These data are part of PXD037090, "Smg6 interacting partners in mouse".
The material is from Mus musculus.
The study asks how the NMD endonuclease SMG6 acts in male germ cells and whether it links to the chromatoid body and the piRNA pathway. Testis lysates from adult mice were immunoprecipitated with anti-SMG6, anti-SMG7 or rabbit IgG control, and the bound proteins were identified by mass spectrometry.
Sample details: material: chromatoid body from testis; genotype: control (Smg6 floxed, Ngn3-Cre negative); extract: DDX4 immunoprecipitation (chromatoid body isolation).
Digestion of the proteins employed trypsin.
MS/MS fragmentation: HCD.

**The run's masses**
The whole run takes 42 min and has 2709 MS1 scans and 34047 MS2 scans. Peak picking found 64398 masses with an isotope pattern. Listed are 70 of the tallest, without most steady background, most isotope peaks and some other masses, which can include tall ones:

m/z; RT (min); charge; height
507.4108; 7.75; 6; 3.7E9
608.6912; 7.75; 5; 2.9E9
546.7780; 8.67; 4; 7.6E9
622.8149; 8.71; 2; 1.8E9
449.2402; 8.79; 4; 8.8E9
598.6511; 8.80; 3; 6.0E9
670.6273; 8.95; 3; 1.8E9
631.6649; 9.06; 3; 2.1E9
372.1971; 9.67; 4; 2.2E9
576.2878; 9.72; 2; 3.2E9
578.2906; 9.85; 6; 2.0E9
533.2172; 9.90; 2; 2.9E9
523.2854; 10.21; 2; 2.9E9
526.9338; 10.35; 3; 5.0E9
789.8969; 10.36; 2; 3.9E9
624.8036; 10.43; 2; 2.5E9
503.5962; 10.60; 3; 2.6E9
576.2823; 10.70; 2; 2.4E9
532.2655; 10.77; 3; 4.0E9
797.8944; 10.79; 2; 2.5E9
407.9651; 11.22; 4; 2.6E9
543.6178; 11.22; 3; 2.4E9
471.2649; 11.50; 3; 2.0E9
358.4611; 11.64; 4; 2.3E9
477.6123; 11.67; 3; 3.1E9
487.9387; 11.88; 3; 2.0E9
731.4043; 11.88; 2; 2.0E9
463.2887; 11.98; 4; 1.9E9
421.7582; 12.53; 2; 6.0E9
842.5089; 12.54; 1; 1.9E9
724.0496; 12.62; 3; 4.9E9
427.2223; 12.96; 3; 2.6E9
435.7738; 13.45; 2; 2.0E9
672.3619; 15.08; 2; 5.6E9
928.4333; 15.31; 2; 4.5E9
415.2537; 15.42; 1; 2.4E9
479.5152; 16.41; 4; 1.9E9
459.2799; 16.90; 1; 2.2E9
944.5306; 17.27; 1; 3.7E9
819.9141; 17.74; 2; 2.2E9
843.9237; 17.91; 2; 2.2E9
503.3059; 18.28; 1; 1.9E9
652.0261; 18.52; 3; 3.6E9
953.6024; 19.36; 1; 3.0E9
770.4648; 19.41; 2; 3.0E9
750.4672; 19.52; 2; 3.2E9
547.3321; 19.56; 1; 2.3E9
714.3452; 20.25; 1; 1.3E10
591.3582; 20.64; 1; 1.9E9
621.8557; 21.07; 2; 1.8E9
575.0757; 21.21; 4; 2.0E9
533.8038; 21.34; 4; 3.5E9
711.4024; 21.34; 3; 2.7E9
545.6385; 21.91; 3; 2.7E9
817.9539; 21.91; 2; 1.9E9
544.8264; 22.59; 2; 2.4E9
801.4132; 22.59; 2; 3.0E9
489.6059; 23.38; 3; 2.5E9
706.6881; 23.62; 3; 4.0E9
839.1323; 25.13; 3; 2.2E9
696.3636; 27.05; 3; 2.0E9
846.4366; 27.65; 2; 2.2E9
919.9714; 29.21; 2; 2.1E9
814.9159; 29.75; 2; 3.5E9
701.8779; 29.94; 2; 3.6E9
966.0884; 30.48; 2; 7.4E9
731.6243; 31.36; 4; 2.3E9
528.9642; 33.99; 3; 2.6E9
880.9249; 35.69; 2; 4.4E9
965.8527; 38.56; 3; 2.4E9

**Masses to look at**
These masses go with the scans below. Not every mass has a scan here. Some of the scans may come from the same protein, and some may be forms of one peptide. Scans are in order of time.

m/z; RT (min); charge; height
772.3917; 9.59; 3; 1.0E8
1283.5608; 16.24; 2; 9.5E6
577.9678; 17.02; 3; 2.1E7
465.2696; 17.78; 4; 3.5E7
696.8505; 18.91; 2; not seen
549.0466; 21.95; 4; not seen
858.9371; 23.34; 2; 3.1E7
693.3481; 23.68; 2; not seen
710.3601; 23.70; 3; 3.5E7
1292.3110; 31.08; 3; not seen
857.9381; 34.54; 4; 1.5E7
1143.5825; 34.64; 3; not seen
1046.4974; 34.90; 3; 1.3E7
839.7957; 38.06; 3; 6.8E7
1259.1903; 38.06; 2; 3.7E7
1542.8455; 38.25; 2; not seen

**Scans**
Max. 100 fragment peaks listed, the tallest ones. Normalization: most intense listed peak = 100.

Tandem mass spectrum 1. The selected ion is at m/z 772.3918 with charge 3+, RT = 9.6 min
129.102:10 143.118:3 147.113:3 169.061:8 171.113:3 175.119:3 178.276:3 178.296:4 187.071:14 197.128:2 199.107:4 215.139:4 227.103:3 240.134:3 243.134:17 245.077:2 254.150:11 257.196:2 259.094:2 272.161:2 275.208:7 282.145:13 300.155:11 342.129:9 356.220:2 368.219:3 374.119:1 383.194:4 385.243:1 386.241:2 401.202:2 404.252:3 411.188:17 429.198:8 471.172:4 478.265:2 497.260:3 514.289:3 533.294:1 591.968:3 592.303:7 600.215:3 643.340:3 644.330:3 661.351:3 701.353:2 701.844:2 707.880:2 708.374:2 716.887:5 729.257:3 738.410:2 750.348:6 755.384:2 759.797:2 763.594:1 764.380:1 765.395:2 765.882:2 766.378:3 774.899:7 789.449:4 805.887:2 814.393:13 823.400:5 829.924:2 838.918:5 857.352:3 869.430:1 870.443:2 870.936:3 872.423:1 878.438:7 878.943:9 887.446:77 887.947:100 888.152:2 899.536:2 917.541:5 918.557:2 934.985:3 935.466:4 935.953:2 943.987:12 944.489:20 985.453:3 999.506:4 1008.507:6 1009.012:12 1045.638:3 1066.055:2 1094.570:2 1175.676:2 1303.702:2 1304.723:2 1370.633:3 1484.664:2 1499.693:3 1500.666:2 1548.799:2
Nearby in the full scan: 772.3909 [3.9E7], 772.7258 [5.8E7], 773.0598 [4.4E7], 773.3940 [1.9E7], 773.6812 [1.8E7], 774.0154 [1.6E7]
Assignment: unassigned

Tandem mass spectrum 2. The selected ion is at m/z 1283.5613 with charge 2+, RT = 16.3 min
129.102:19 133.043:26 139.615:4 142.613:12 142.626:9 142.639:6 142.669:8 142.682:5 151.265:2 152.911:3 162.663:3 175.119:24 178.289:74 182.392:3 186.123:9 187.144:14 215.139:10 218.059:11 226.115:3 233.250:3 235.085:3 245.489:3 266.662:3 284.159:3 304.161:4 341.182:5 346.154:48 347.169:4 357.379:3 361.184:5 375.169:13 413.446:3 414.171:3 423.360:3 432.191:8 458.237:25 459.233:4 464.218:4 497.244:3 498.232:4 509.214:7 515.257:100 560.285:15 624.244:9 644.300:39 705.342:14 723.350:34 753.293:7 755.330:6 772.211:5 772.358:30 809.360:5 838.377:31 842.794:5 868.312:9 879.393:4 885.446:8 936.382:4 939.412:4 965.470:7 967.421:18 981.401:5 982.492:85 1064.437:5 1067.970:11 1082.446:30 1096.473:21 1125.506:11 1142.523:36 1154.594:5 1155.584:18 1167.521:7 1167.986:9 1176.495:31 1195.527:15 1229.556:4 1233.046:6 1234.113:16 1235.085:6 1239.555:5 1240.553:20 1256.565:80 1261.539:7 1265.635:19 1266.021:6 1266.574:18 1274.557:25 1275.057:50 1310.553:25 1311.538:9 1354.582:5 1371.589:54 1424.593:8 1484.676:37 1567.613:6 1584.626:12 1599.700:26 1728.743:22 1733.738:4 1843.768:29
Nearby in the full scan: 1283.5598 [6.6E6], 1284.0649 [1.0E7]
Assignment: TLC[Carbamidomethyl]GKYDEDIDNC[Carbamidomethyl]PLQEGPGER
Posterior probability: 0.99
Assignments: 133.043 is immonium C(cam), 175.119 is y1, 186.123 is internal GK, 187.144 is a2, 215.139 is b2, 218.059 is internal C[Carbamidomethyl]G, 304.161 is y2, 346.154 is internal C[Carbamidomethyl]GK, 361.184 is y3, 375.169 is b3, 432.191 is b4, 458.237 is y4, 497.244 is y5-H2O, 498.232 is y5-NH3, 509.214 is internal C[Carbamidomethyl]GKY, 515.257 is y5, 560.285 is b5, 644.300 is y6, 705.342 is b6-H2O, 723.350 is b6, 755.330 is y7-NH3, 772.358 is y7, 838.377 is b7, 885.446 is y8, 965.470 is y9-NH3, 967.421 is b8, 982.492 is y9, 1064.437 is b9-H2O, 1067.970 is y18++, 1082.446 is b9, 1096.473 is y19++, 1125.506 is y10-NH3, 1142.523 is y10, 1167.986 is y20-NH3++, 1176.495 is y20++, 1195.527 is b10, 1233.046 is y21++, 1256.565 is y11, 1274.557 is precursor-H2O++, 1275.057 is precursor-NH3++, 1310.553 is b11, 1354.582 is y12-NH3, 1371.589 is y12, 1424.593 is b12, 1484.676 is y13, 1567.613 is b13-NH3, 1584.626 is b13, 1599.700 is y14, 1728.743 is y15, 1843.768 is y16

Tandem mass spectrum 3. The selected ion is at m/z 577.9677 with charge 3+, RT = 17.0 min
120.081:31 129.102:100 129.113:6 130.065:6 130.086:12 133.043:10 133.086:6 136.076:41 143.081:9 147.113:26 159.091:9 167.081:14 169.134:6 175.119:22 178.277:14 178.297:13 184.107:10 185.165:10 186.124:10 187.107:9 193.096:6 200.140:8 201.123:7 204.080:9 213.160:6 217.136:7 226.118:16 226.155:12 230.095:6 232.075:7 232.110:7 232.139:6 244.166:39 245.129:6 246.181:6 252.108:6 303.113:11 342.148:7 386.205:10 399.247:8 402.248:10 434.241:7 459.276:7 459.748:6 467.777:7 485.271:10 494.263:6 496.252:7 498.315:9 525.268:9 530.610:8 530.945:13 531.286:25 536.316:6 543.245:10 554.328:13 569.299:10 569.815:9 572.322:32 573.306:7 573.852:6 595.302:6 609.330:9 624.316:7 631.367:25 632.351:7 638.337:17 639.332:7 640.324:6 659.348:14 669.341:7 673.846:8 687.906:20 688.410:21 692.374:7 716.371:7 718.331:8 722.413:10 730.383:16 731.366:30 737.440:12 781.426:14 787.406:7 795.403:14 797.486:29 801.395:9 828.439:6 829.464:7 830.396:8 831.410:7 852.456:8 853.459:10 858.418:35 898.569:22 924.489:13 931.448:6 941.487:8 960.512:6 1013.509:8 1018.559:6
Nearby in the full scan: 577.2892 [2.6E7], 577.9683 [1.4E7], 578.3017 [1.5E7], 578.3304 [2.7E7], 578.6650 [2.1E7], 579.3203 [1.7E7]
Assignment: AAKDVFNKGYGFGMVK
Posterior probability: 0.99
Assignments: 120.081 is immonium F, 129.102 is y1-H2O, 130.086 is y1-NH3, 136.076 is immonium Y, 143.081 is b2, 147.113 is y1, 246.181 is y2, 386.205 is b4, 434.241 is y4, 485.271 is b5, 530.610 is y14+++, 530.945 is y14+++ isotope, 624.316 is y11++, 638.337 is y6, 669.341 is b13-H2O++, 673.846 is y12++, 731.366 is y13++, 795.403 is y14++, 801.395 is y7, 858.418 is y8

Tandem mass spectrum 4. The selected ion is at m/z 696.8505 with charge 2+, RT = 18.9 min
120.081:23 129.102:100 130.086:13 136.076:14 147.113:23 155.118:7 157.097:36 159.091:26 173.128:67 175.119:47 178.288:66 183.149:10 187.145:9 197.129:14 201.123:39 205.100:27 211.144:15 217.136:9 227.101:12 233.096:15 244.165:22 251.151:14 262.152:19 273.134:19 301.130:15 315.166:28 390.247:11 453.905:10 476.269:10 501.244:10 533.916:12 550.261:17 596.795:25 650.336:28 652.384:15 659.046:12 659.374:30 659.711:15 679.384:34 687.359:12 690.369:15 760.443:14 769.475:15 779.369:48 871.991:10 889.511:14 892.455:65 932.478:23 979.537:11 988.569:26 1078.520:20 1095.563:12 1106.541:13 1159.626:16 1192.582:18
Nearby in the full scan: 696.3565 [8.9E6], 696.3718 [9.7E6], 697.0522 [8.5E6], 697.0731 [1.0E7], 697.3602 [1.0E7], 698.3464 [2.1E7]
Assignment: SLNWLEMEKSR
Posterior probability: 0.99
Assignments: 159.091 is immonium W, 173.128 is a2, 175.119 is y1, 201.123 is b2, 262.152 is y2, 315.166 is b3, 390.247 is y3, 501.244 is b4, 596.795 is y9++, 650.336 is y5, 779.369 is y6, 892.455 is y7, 1078.520 is y8, 1192.582 is y9

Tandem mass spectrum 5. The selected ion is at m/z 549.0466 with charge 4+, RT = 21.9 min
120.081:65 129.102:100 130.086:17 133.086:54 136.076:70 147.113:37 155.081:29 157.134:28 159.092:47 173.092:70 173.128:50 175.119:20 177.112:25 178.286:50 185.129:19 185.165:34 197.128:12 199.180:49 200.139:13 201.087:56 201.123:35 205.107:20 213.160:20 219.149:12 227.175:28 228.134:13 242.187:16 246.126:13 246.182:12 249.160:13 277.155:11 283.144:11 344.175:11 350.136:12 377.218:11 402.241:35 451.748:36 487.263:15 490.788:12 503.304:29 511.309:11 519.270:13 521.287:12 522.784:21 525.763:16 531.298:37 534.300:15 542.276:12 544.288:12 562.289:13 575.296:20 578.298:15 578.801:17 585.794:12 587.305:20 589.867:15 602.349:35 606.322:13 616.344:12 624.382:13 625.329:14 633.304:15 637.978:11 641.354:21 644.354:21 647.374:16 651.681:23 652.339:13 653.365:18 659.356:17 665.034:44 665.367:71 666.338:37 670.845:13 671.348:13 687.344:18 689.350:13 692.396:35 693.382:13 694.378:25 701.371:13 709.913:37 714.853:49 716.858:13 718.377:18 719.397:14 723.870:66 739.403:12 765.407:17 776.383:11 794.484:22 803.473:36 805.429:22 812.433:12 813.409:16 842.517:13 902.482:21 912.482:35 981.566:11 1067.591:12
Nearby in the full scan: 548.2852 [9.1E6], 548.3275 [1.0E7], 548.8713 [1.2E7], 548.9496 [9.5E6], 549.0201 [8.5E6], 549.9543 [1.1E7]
Assignment: AEAGGLKEQELSWGLHQIVK
Posterior probability: 0.90
Assignments: 129.102 is y1-H2O, 130.086 is y1-NH3, 147.113 is y1, 159.092 is immonium W, 173.092 is a2, 201.087 is b2, 246.182 is y2, 490.788 is y8++, 534.300 is y9++, 624.382 is y5, 641.354 is y17+++, 665.034 is y18+++, 665.367 is y18+++ isotope, 719.397 is y12++, 794.484 is y7, 1067.591 is y9

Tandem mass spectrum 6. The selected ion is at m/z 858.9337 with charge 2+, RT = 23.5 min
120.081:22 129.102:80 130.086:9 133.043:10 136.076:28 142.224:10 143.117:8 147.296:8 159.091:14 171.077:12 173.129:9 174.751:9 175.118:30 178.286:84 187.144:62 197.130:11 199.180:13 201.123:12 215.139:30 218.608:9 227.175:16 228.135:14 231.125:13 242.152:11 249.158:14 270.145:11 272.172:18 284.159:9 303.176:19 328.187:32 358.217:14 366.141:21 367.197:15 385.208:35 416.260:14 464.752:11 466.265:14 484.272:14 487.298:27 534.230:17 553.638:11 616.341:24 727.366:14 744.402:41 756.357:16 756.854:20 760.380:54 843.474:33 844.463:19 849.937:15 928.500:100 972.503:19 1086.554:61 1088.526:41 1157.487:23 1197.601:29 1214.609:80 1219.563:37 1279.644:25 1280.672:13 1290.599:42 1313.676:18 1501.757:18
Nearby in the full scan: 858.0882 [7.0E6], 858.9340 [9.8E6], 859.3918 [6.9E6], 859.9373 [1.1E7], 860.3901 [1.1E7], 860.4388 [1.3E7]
Assignment: VLDVAMC[Carbamidomethyl]PGINMAAVR
Posterior probability: 0.90
Assignments: 133.043 is immonium C(cam), 175.118 is y1, 328.187 is b3, 416.260 is y4, 464.752 is y9++, 928.500 is y9, 1088.526 is y10, 1219.563 is y11, 1290.599 is y12
Likely co-fragmented peptide: TLSTVQNEVQEALQR, charge 2, m/z 858.45; its peaks: 215.139 is b2, 303.176 is y2, 487.298 is y4, 616.341 is y5, 972.503 is y8, 1086.554 is y9, 1214.609 is y10, 1313.676 is y11, 1501.757 is y13

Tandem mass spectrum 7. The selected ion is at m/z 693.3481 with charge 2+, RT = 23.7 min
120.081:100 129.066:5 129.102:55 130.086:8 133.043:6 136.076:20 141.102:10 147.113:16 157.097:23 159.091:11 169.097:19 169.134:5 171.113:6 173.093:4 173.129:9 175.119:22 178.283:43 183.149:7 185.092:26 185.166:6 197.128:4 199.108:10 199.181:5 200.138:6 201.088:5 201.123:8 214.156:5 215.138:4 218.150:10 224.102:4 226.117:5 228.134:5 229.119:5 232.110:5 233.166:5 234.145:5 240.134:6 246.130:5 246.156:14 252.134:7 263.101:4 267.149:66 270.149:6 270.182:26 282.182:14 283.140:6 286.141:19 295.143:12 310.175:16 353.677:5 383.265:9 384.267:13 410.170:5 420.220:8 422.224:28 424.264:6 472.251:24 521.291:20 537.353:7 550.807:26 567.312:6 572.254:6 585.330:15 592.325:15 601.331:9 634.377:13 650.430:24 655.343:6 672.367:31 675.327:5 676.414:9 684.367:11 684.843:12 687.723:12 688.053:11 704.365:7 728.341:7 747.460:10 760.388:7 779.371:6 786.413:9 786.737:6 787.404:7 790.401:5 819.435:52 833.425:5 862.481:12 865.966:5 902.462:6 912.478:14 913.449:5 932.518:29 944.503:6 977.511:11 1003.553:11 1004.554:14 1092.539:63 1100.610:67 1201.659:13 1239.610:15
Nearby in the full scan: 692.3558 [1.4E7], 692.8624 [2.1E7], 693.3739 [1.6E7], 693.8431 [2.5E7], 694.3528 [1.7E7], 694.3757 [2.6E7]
Assignment: KSLQNFTLC[Carbamidomethyl]M[Oxidation]K
Posterior probability: 0.50
Assignments: 120.081 is immonium F, 129.102 is y1-H2O, 130.086 is y1-NH3, 133.043 is immonium C(cam), 147.113 is y1, 199.108 is b2-NH3, 819.435 is b7, 932.518 is b8

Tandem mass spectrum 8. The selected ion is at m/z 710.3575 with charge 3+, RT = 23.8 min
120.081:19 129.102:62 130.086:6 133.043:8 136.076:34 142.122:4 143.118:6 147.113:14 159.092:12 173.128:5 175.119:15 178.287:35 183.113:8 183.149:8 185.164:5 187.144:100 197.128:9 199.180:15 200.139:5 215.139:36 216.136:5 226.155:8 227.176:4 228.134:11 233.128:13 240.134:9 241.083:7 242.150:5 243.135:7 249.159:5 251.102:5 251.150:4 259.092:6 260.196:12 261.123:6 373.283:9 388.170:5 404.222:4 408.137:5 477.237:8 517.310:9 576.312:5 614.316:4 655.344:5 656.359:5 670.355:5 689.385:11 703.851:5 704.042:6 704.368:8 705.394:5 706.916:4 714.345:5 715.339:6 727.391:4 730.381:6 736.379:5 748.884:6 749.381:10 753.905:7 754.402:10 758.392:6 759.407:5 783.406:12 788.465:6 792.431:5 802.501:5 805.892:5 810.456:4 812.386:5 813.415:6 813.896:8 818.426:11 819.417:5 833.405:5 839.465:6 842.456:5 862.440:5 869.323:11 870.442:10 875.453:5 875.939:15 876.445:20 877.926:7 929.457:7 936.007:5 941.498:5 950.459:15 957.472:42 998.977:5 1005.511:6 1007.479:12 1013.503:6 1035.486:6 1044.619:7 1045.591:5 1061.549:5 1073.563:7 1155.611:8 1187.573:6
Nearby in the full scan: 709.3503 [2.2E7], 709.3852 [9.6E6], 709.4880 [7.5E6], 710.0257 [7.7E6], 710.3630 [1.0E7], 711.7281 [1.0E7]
Assignment: TLYDESC[Carbamidomethyl]SKEIQMAVLLK at M+1
Posterior probability: 0.99
Assignments: 129.102 is y1-H2O, 130.086 is y1-NH3, 133.043 is immonium C(cam), 136.076 is immonium Y, 147.113 is y1, 187.144 is y3++, 197.128 is b2-H2O, 215.139 is b2, 260.196 is y2, 373.283 is y3, 408.137 is internal YDE, 753.905 is y13++, 754.402 is y13++ isotope, 818.426 is y14++, 875.939 is y15++, 876.445 is y15++ isotope, 957.472 is y16++, 1044.619 is y9

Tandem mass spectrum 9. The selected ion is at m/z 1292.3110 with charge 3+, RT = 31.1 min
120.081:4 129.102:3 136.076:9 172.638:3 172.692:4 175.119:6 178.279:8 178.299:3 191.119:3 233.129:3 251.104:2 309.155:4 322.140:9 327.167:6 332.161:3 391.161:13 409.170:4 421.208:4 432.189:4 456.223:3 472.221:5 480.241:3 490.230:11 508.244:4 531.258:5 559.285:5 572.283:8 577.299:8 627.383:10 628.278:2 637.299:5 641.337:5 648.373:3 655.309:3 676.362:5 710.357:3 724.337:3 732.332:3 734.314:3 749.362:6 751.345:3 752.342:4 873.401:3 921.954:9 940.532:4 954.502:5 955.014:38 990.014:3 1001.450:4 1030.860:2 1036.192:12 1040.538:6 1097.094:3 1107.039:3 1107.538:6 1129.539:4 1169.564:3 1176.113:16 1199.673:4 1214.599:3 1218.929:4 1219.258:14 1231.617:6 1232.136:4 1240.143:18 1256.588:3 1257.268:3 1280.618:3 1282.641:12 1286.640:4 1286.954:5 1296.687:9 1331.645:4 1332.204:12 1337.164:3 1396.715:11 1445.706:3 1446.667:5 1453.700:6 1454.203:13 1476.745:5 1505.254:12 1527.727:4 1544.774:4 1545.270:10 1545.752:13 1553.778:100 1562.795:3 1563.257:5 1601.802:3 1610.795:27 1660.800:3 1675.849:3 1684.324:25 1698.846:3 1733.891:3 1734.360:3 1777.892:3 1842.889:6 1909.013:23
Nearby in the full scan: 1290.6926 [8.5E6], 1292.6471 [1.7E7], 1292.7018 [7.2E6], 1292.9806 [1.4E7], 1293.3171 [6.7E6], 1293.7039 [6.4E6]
Assignment: SAYSVFNPGC[Carbamidomethyl]EAIQGTLTAEQLEQELQLRPPQGSR
Posterior probability: 0.99
Assignments: 120.081 is immonium F, 136.076 is immonium Y, 175.119 is y1, 251.104 is internal YS, 322.140 is b3, 391.161 is b4-H2O, 409.170 is b4, 421.208 is internal AYSV, 480.241 is a5, 490.230 is b5-H2O, 508.244 is b5, 628.278 is internal PGC[Carbamidomethyl]EAI, 637.299 is b6-H2O, 641.337 is y6, 655.309 is b6, 751.345 is b7-H2O, 954.502 is y16++, 990.014 is y17++, 1040.538 is y18++, 1097.094 is y19++, 1176.113 is y21++, 1231.617 is y22-NH3++, 1240.143 is y22++, 1286.640 is precursor-NH3+++, 1296.687 is y23++, 1332.204 is y24++, 1396.715 is y25++, 1476.745 is y26++, 1505.254 is y27++, 1544.774 is y28-H2O++, 1545.270 is y28-NH3++, 1553.778 is y28++, 1601.802 is y29-H2O++, 1610.795 is y29++, 1675.849 is y30-NH3++, 1684.324 is y30++, 1733.891 is y31++

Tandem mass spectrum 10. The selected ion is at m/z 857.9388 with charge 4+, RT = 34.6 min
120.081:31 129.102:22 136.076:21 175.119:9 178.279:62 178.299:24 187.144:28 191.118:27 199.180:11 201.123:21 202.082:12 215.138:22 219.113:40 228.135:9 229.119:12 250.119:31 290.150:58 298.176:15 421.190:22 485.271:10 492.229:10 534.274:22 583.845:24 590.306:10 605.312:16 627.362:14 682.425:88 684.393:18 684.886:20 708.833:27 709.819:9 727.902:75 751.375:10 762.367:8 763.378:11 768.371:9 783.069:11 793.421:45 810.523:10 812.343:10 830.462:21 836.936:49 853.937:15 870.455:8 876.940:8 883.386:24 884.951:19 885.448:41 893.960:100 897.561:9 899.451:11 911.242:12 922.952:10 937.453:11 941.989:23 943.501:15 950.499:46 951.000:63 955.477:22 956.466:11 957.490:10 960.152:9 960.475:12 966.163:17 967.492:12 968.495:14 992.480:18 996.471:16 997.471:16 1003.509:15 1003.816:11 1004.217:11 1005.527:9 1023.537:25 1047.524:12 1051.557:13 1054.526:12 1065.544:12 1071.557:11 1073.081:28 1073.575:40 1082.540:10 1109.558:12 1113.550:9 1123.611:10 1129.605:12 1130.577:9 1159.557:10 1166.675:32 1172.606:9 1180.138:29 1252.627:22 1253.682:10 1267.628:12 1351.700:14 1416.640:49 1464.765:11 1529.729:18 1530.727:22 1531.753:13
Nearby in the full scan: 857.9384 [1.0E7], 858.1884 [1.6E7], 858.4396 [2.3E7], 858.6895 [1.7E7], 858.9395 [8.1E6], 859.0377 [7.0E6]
Assignment: AFAMIAYKFEEDIINSMSNSPATSKPPVTLR
Posterior probability: 0.99
Assignments: 120.081 is immonium F, 136.076 is immonium Y, 175.119 is y1, 187.144 is internal TL-CO, 191.118 is a2, 201.123 is internal VT, 202.082 is internal NS, 215.138 is internal TL, 219.113 is b2, 228.135 is internal IN, 229.119 is internal DI, 290.150 is b3, 298.176 is internal PVT, 421.190 is b4, 485.271 is internal PATSK, 534.274 is b5, 583.845 is y11++, 605.312 is b6, 627.362 is y12++, 682.425 is y6, 684.393 is y13++, 708.833 is b12++, 727.902 is y14++, 768.371 is b7, 793.421 is y15++, 810.523 is y7, 836.936 is y16++, 884.951 is y17-H2O++, 885.448 is y17-NH3++, 893.960 is y17++, 897.561 is y8, 941.989 is y18-NH3++, 950.499 is y18++, 951.000 is y18++ isotope, 1003.509 is y27+++, 1166.675 is y11, 1416.640 is b12, 1529.729 is b13, 1530.727 is b13 isotope

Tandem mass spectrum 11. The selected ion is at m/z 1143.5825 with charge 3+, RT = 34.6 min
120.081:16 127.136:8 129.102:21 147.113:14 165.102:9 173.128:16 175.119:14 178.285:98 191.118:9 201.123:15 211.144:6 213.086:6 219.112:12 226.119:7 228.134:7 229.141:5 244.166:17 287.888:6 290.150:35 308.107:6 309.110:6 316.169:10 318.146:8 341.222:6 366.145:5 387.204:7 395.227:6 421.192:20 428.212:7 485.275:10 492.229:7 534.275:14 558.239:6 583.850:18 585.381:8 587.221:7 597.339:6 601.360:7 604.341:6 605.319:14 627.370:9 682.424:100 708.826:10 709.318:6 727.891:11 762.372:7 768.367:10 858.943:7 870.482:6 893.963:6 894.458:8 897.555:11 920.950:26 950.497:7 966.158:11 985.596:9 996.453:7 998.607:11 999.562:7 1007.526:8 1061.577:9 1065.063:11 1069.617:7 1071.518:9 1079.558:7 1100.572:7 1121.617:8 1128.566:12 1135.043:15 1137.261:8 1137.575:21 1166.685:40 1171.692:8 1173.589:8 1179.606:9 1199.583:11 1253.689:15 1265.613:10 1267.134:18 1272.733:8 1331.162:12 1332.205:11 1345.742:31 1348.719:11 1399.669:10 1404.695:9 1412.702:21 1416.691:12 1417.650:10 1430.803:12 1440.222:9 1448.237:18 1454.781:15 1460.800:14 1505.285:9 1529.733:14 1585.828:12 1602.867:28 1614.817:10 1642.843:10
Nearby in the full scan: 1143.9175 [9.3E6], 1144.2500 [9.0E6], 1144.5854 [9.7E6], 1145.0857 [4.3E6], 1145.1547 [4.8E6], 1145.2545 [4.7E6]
The same neutral mass as scan 10, at another charge and at about the same time. The peaks in common include that scan's y6, y8, y11, y11++, y12++, y14++, y17++ and y18++.
Assignment: AFAMIAYKFEEDIINSMSNSPATSKPPVTLR
Posterior probability: 0.99
Assignments: 120.081 is immonium F, 173.128 is internal VT-CO, 175.119 is y1, 191.118 is a2, 201.123 is internal VT, 219.112 is b2, 228.134 is internal IN, 290.150 is b3, 316.169 is internal AMI, 387.204 is internal AMIA, 395.227 is internal PPVT, 421.192 is b4, 485.275 is internal PATSK, 534.275 is b5, 583.850 is y11++, 585.381 is y5, 605.319 is b6, 627.370 is y12++, 682.424 is y6, 708.826 is b12++, 727.891 is y14++, 768.367 is b7, 893.963 is y17++, 894.458 is y17++ isotope, 897.555 is y8, 950.497 is y18++, 998.607 is y9, 1069.617 is y10, 1137.575 is precursor-H2O+++, 1166.685 is y11, 1267.134 is y23++, 1331.162 is y24++, 1412.702 is y25++, 1448.237 is y26++, 1454.781 is y14, 1529.733 is b13, 1585.828 is y15, 1614.817 is a14, 1642.843 is b14

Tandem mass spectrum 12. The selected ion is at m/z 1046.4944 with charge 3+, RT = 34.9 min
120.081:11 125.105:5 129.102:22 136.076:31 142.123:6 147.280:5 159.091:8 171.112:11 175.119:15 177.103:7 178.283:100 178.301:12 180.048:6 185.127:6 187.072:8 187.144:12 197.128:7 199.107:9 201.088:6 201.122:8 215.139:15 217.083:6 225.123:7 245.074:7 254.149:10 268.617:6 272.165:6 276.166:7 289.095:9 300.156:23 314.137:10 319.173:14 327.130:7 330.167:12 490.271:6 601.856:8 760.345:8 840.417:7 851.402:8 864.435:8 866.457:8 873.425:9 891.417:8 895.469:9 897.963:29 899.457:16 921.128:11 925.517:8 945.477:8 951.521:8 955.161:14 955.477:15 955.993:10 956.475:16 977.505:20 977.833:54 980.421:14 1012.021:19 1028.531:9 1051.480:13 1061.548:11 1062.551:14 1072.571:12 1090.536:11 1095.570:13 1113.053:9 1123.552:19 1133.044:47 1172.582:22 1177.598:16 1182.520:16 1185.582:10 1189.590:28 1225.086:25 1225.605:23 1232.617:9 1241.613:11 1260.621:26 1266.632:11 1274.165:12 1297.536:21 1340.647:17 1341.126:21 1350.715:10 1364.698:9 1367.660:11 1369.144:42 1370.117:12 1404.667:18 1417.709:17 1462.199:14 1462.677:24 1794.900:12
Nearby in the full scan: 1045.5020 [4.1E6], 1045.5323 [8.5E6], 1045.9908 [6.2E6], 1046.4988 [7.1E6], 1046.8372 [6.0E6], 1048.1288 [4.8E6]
Assignment: LTDAGC[Carbamidomethyl]AALGALRELQSLDMAEC[Carbamidomethyl]C[Carbamidomethyl]LVSGR
Posterior probability: 0.99
Assignments: 175.119 is y1, 187.144 is a2, 197.128 is b2-H2O, 215.139 is b2, 289.095 is internal AGC[Carbamidomethyl], 319.173 is y3, 330.167 is b3, 851.402 is y7, 864.435 is b17++, 873.425 is b9, 980.421 is y8, 1051.480 is y9, 1133.044 is y20++, 1182.520 is y10, 1189.590 is y21++, 1225.086 is y22++, 1260.621 is y23++, 1297.536 is y11, 1340.647 is y24++, 1369.144 is y25++, 1404.667 is y26++, 1462.199 is y27++

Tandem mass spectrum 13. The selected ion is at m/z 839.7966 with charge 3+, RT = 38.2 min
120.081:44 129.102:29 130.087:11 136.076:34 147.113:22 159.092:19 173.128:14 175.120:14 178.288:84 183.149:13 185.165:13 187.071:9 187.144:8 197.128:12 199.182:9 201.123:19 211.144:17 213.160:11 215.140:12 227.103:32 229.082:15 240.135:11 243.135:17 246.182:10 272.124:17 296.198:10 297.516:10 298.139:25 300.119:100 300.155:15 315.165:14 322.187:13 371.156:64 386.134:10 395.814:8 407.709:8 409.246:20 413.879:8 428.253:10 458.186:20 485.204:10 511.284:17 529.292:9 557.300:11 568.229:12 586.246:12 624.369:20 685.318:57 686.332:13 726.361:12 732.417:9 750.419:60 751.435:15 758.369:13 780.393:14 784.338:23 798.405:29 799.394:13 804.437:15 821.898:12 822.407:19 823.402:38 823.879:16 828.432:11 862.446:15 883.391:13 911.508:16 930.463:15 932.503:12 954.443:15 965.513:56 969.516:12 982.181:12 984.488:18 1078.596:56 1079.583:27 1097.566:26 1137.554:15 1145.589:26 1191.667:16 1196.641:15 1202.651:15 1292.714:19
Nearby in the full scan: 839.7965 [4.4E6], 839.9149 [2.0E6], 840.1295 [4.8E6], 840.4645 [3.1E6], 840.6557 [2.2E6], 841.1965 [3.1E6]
Assignment: [Acetyl]-ADAASQVLLGSGLTILSQPLMYVK
Posterior probability: 0.99
Assignments: 129.102 is y1-H2O, 130.087 is y1-NH3, 136.076 is immonium Y, 147.113 is y1, 229.082 is b2, 246.182 is y2, 272.124 is a3, 300.119 is b3, 315.165 is internal SQV, 371.156 is b4, 409.246 is y3, 428.253 is internal SQVL, 458.186 is b5, 568.229 is b6-H2O, 586.246 is b6, 685.318 is b7, 750.419 is y6, 780.393 is b8-H2O, 798.405 is b8, 965.513 is y8, 1078.596 is y9, 1191.667 is y10, 1202.651 is y23++, 1292.714 is y11

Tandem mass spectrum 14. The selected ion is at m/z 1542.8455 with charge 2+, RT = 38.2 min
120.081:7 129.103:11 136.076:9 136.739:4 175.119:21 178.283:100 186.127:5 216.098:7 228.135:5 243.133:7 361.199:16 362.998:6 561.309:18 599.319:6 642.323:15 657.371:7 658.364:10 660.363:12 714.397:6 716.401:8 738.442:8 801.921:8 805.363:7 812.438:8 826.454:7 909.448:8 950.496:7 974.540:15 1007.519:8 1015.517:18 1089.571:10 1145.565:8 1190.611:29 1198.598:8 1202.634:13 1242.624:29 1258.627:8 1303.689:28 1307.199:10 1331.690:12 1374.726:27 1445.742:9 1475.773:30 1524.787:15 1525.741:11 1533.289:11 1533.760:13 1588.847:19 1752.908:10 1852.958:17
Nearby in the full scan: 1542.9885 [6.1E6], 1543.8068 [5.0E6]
Assignment: IAGITAMLQQSLEGLLLEGLQTSDVDIVR at M+1
Posterior probability: 0.60
Assignments: 175.119 is y1, 658.364 is b7, 716.401 is y6, 1015.517 is y9-NH3, 1202.634 is y11, 1331.690 is y12

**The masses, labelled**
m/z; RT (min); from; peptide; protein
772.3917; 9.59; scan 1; not assigned; -
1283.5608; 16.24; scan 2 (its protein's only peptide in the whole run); TLC[Carbamidomethyl]GKYDEDIDNC[Carbamidomethyl]PLQEGPGER; Cst12 (rests on one peptide)
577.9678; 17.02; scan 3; AAKDVFNKGYGFGMVK; Vdac3
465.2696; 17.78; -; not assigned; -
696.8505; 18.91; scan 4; SLNWLEMEKSR; Psmg2
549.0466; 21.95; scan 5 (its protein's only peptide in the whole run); AEAGGLKEQELSWGLHQIVK; Scyl1 (rests on one peptide)
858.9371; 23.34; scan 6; VLDVAMC[Carbamidomethyl]PGINMAAVR; Fbxl9
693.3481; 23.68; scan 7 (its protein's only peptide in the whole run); KSLQNFTLC[Carbamidomethyl]M[Oxidation]K (uncertain); Mptx1, if the peptide is right (rests on one peptide)
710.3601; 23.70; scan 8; TLYDESC[Carbamidomethyl]SKEIQMAVLLK at M+1; Psmg2
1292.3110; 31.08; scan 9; SAYSVFNPGC[Carbamidomethyl]EAIQGTLTAEQLEQELQLRPPQGSR; Saysd1
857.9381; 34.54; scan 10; AFAMIAYKFEEDIINSMSNSPATSKPPVTLR; Pcbp3
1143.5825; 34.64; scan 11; AFAMIAYKFEEDIINSMSNSPATSKPPVTLR; Pcbp3
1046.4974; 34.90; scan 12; LTDAGC[Carbamidomethyl]AALGALRELQSLDMAEC[Carbamidomethyl]C[Carbamidomethyl]LVSGR; Fbxl9
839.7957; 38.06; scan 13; [Acetyl]-ADAASQVLLGSGLTILSQPLMYVK; Mtch2
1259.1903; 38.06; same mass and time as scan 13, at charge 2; [Acetyl]-ADAASQVLLGSGLTILSQPLMYVK; Mtch2
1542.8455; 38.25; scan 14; IAGITAMLQQSLEGLLLEGLQTSDVDIVR at M+1 (uncertain); Cog2, if the peptide is right

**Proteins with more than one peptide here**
- Scans 4 and 8: 2 peptides of Proteasome assembly chaperone 2 (Psmg2, Q9EST4). These scans cover residues 157-167 and 189-206 of its 264 residues.
- Scans 6 and 12: 2 peptides of F-box and leucine-rich repeat protein 9 (Fbxl9, A0A1B0GQY9). These scans cover residues 317-345 and 580-595 of its 621 residues.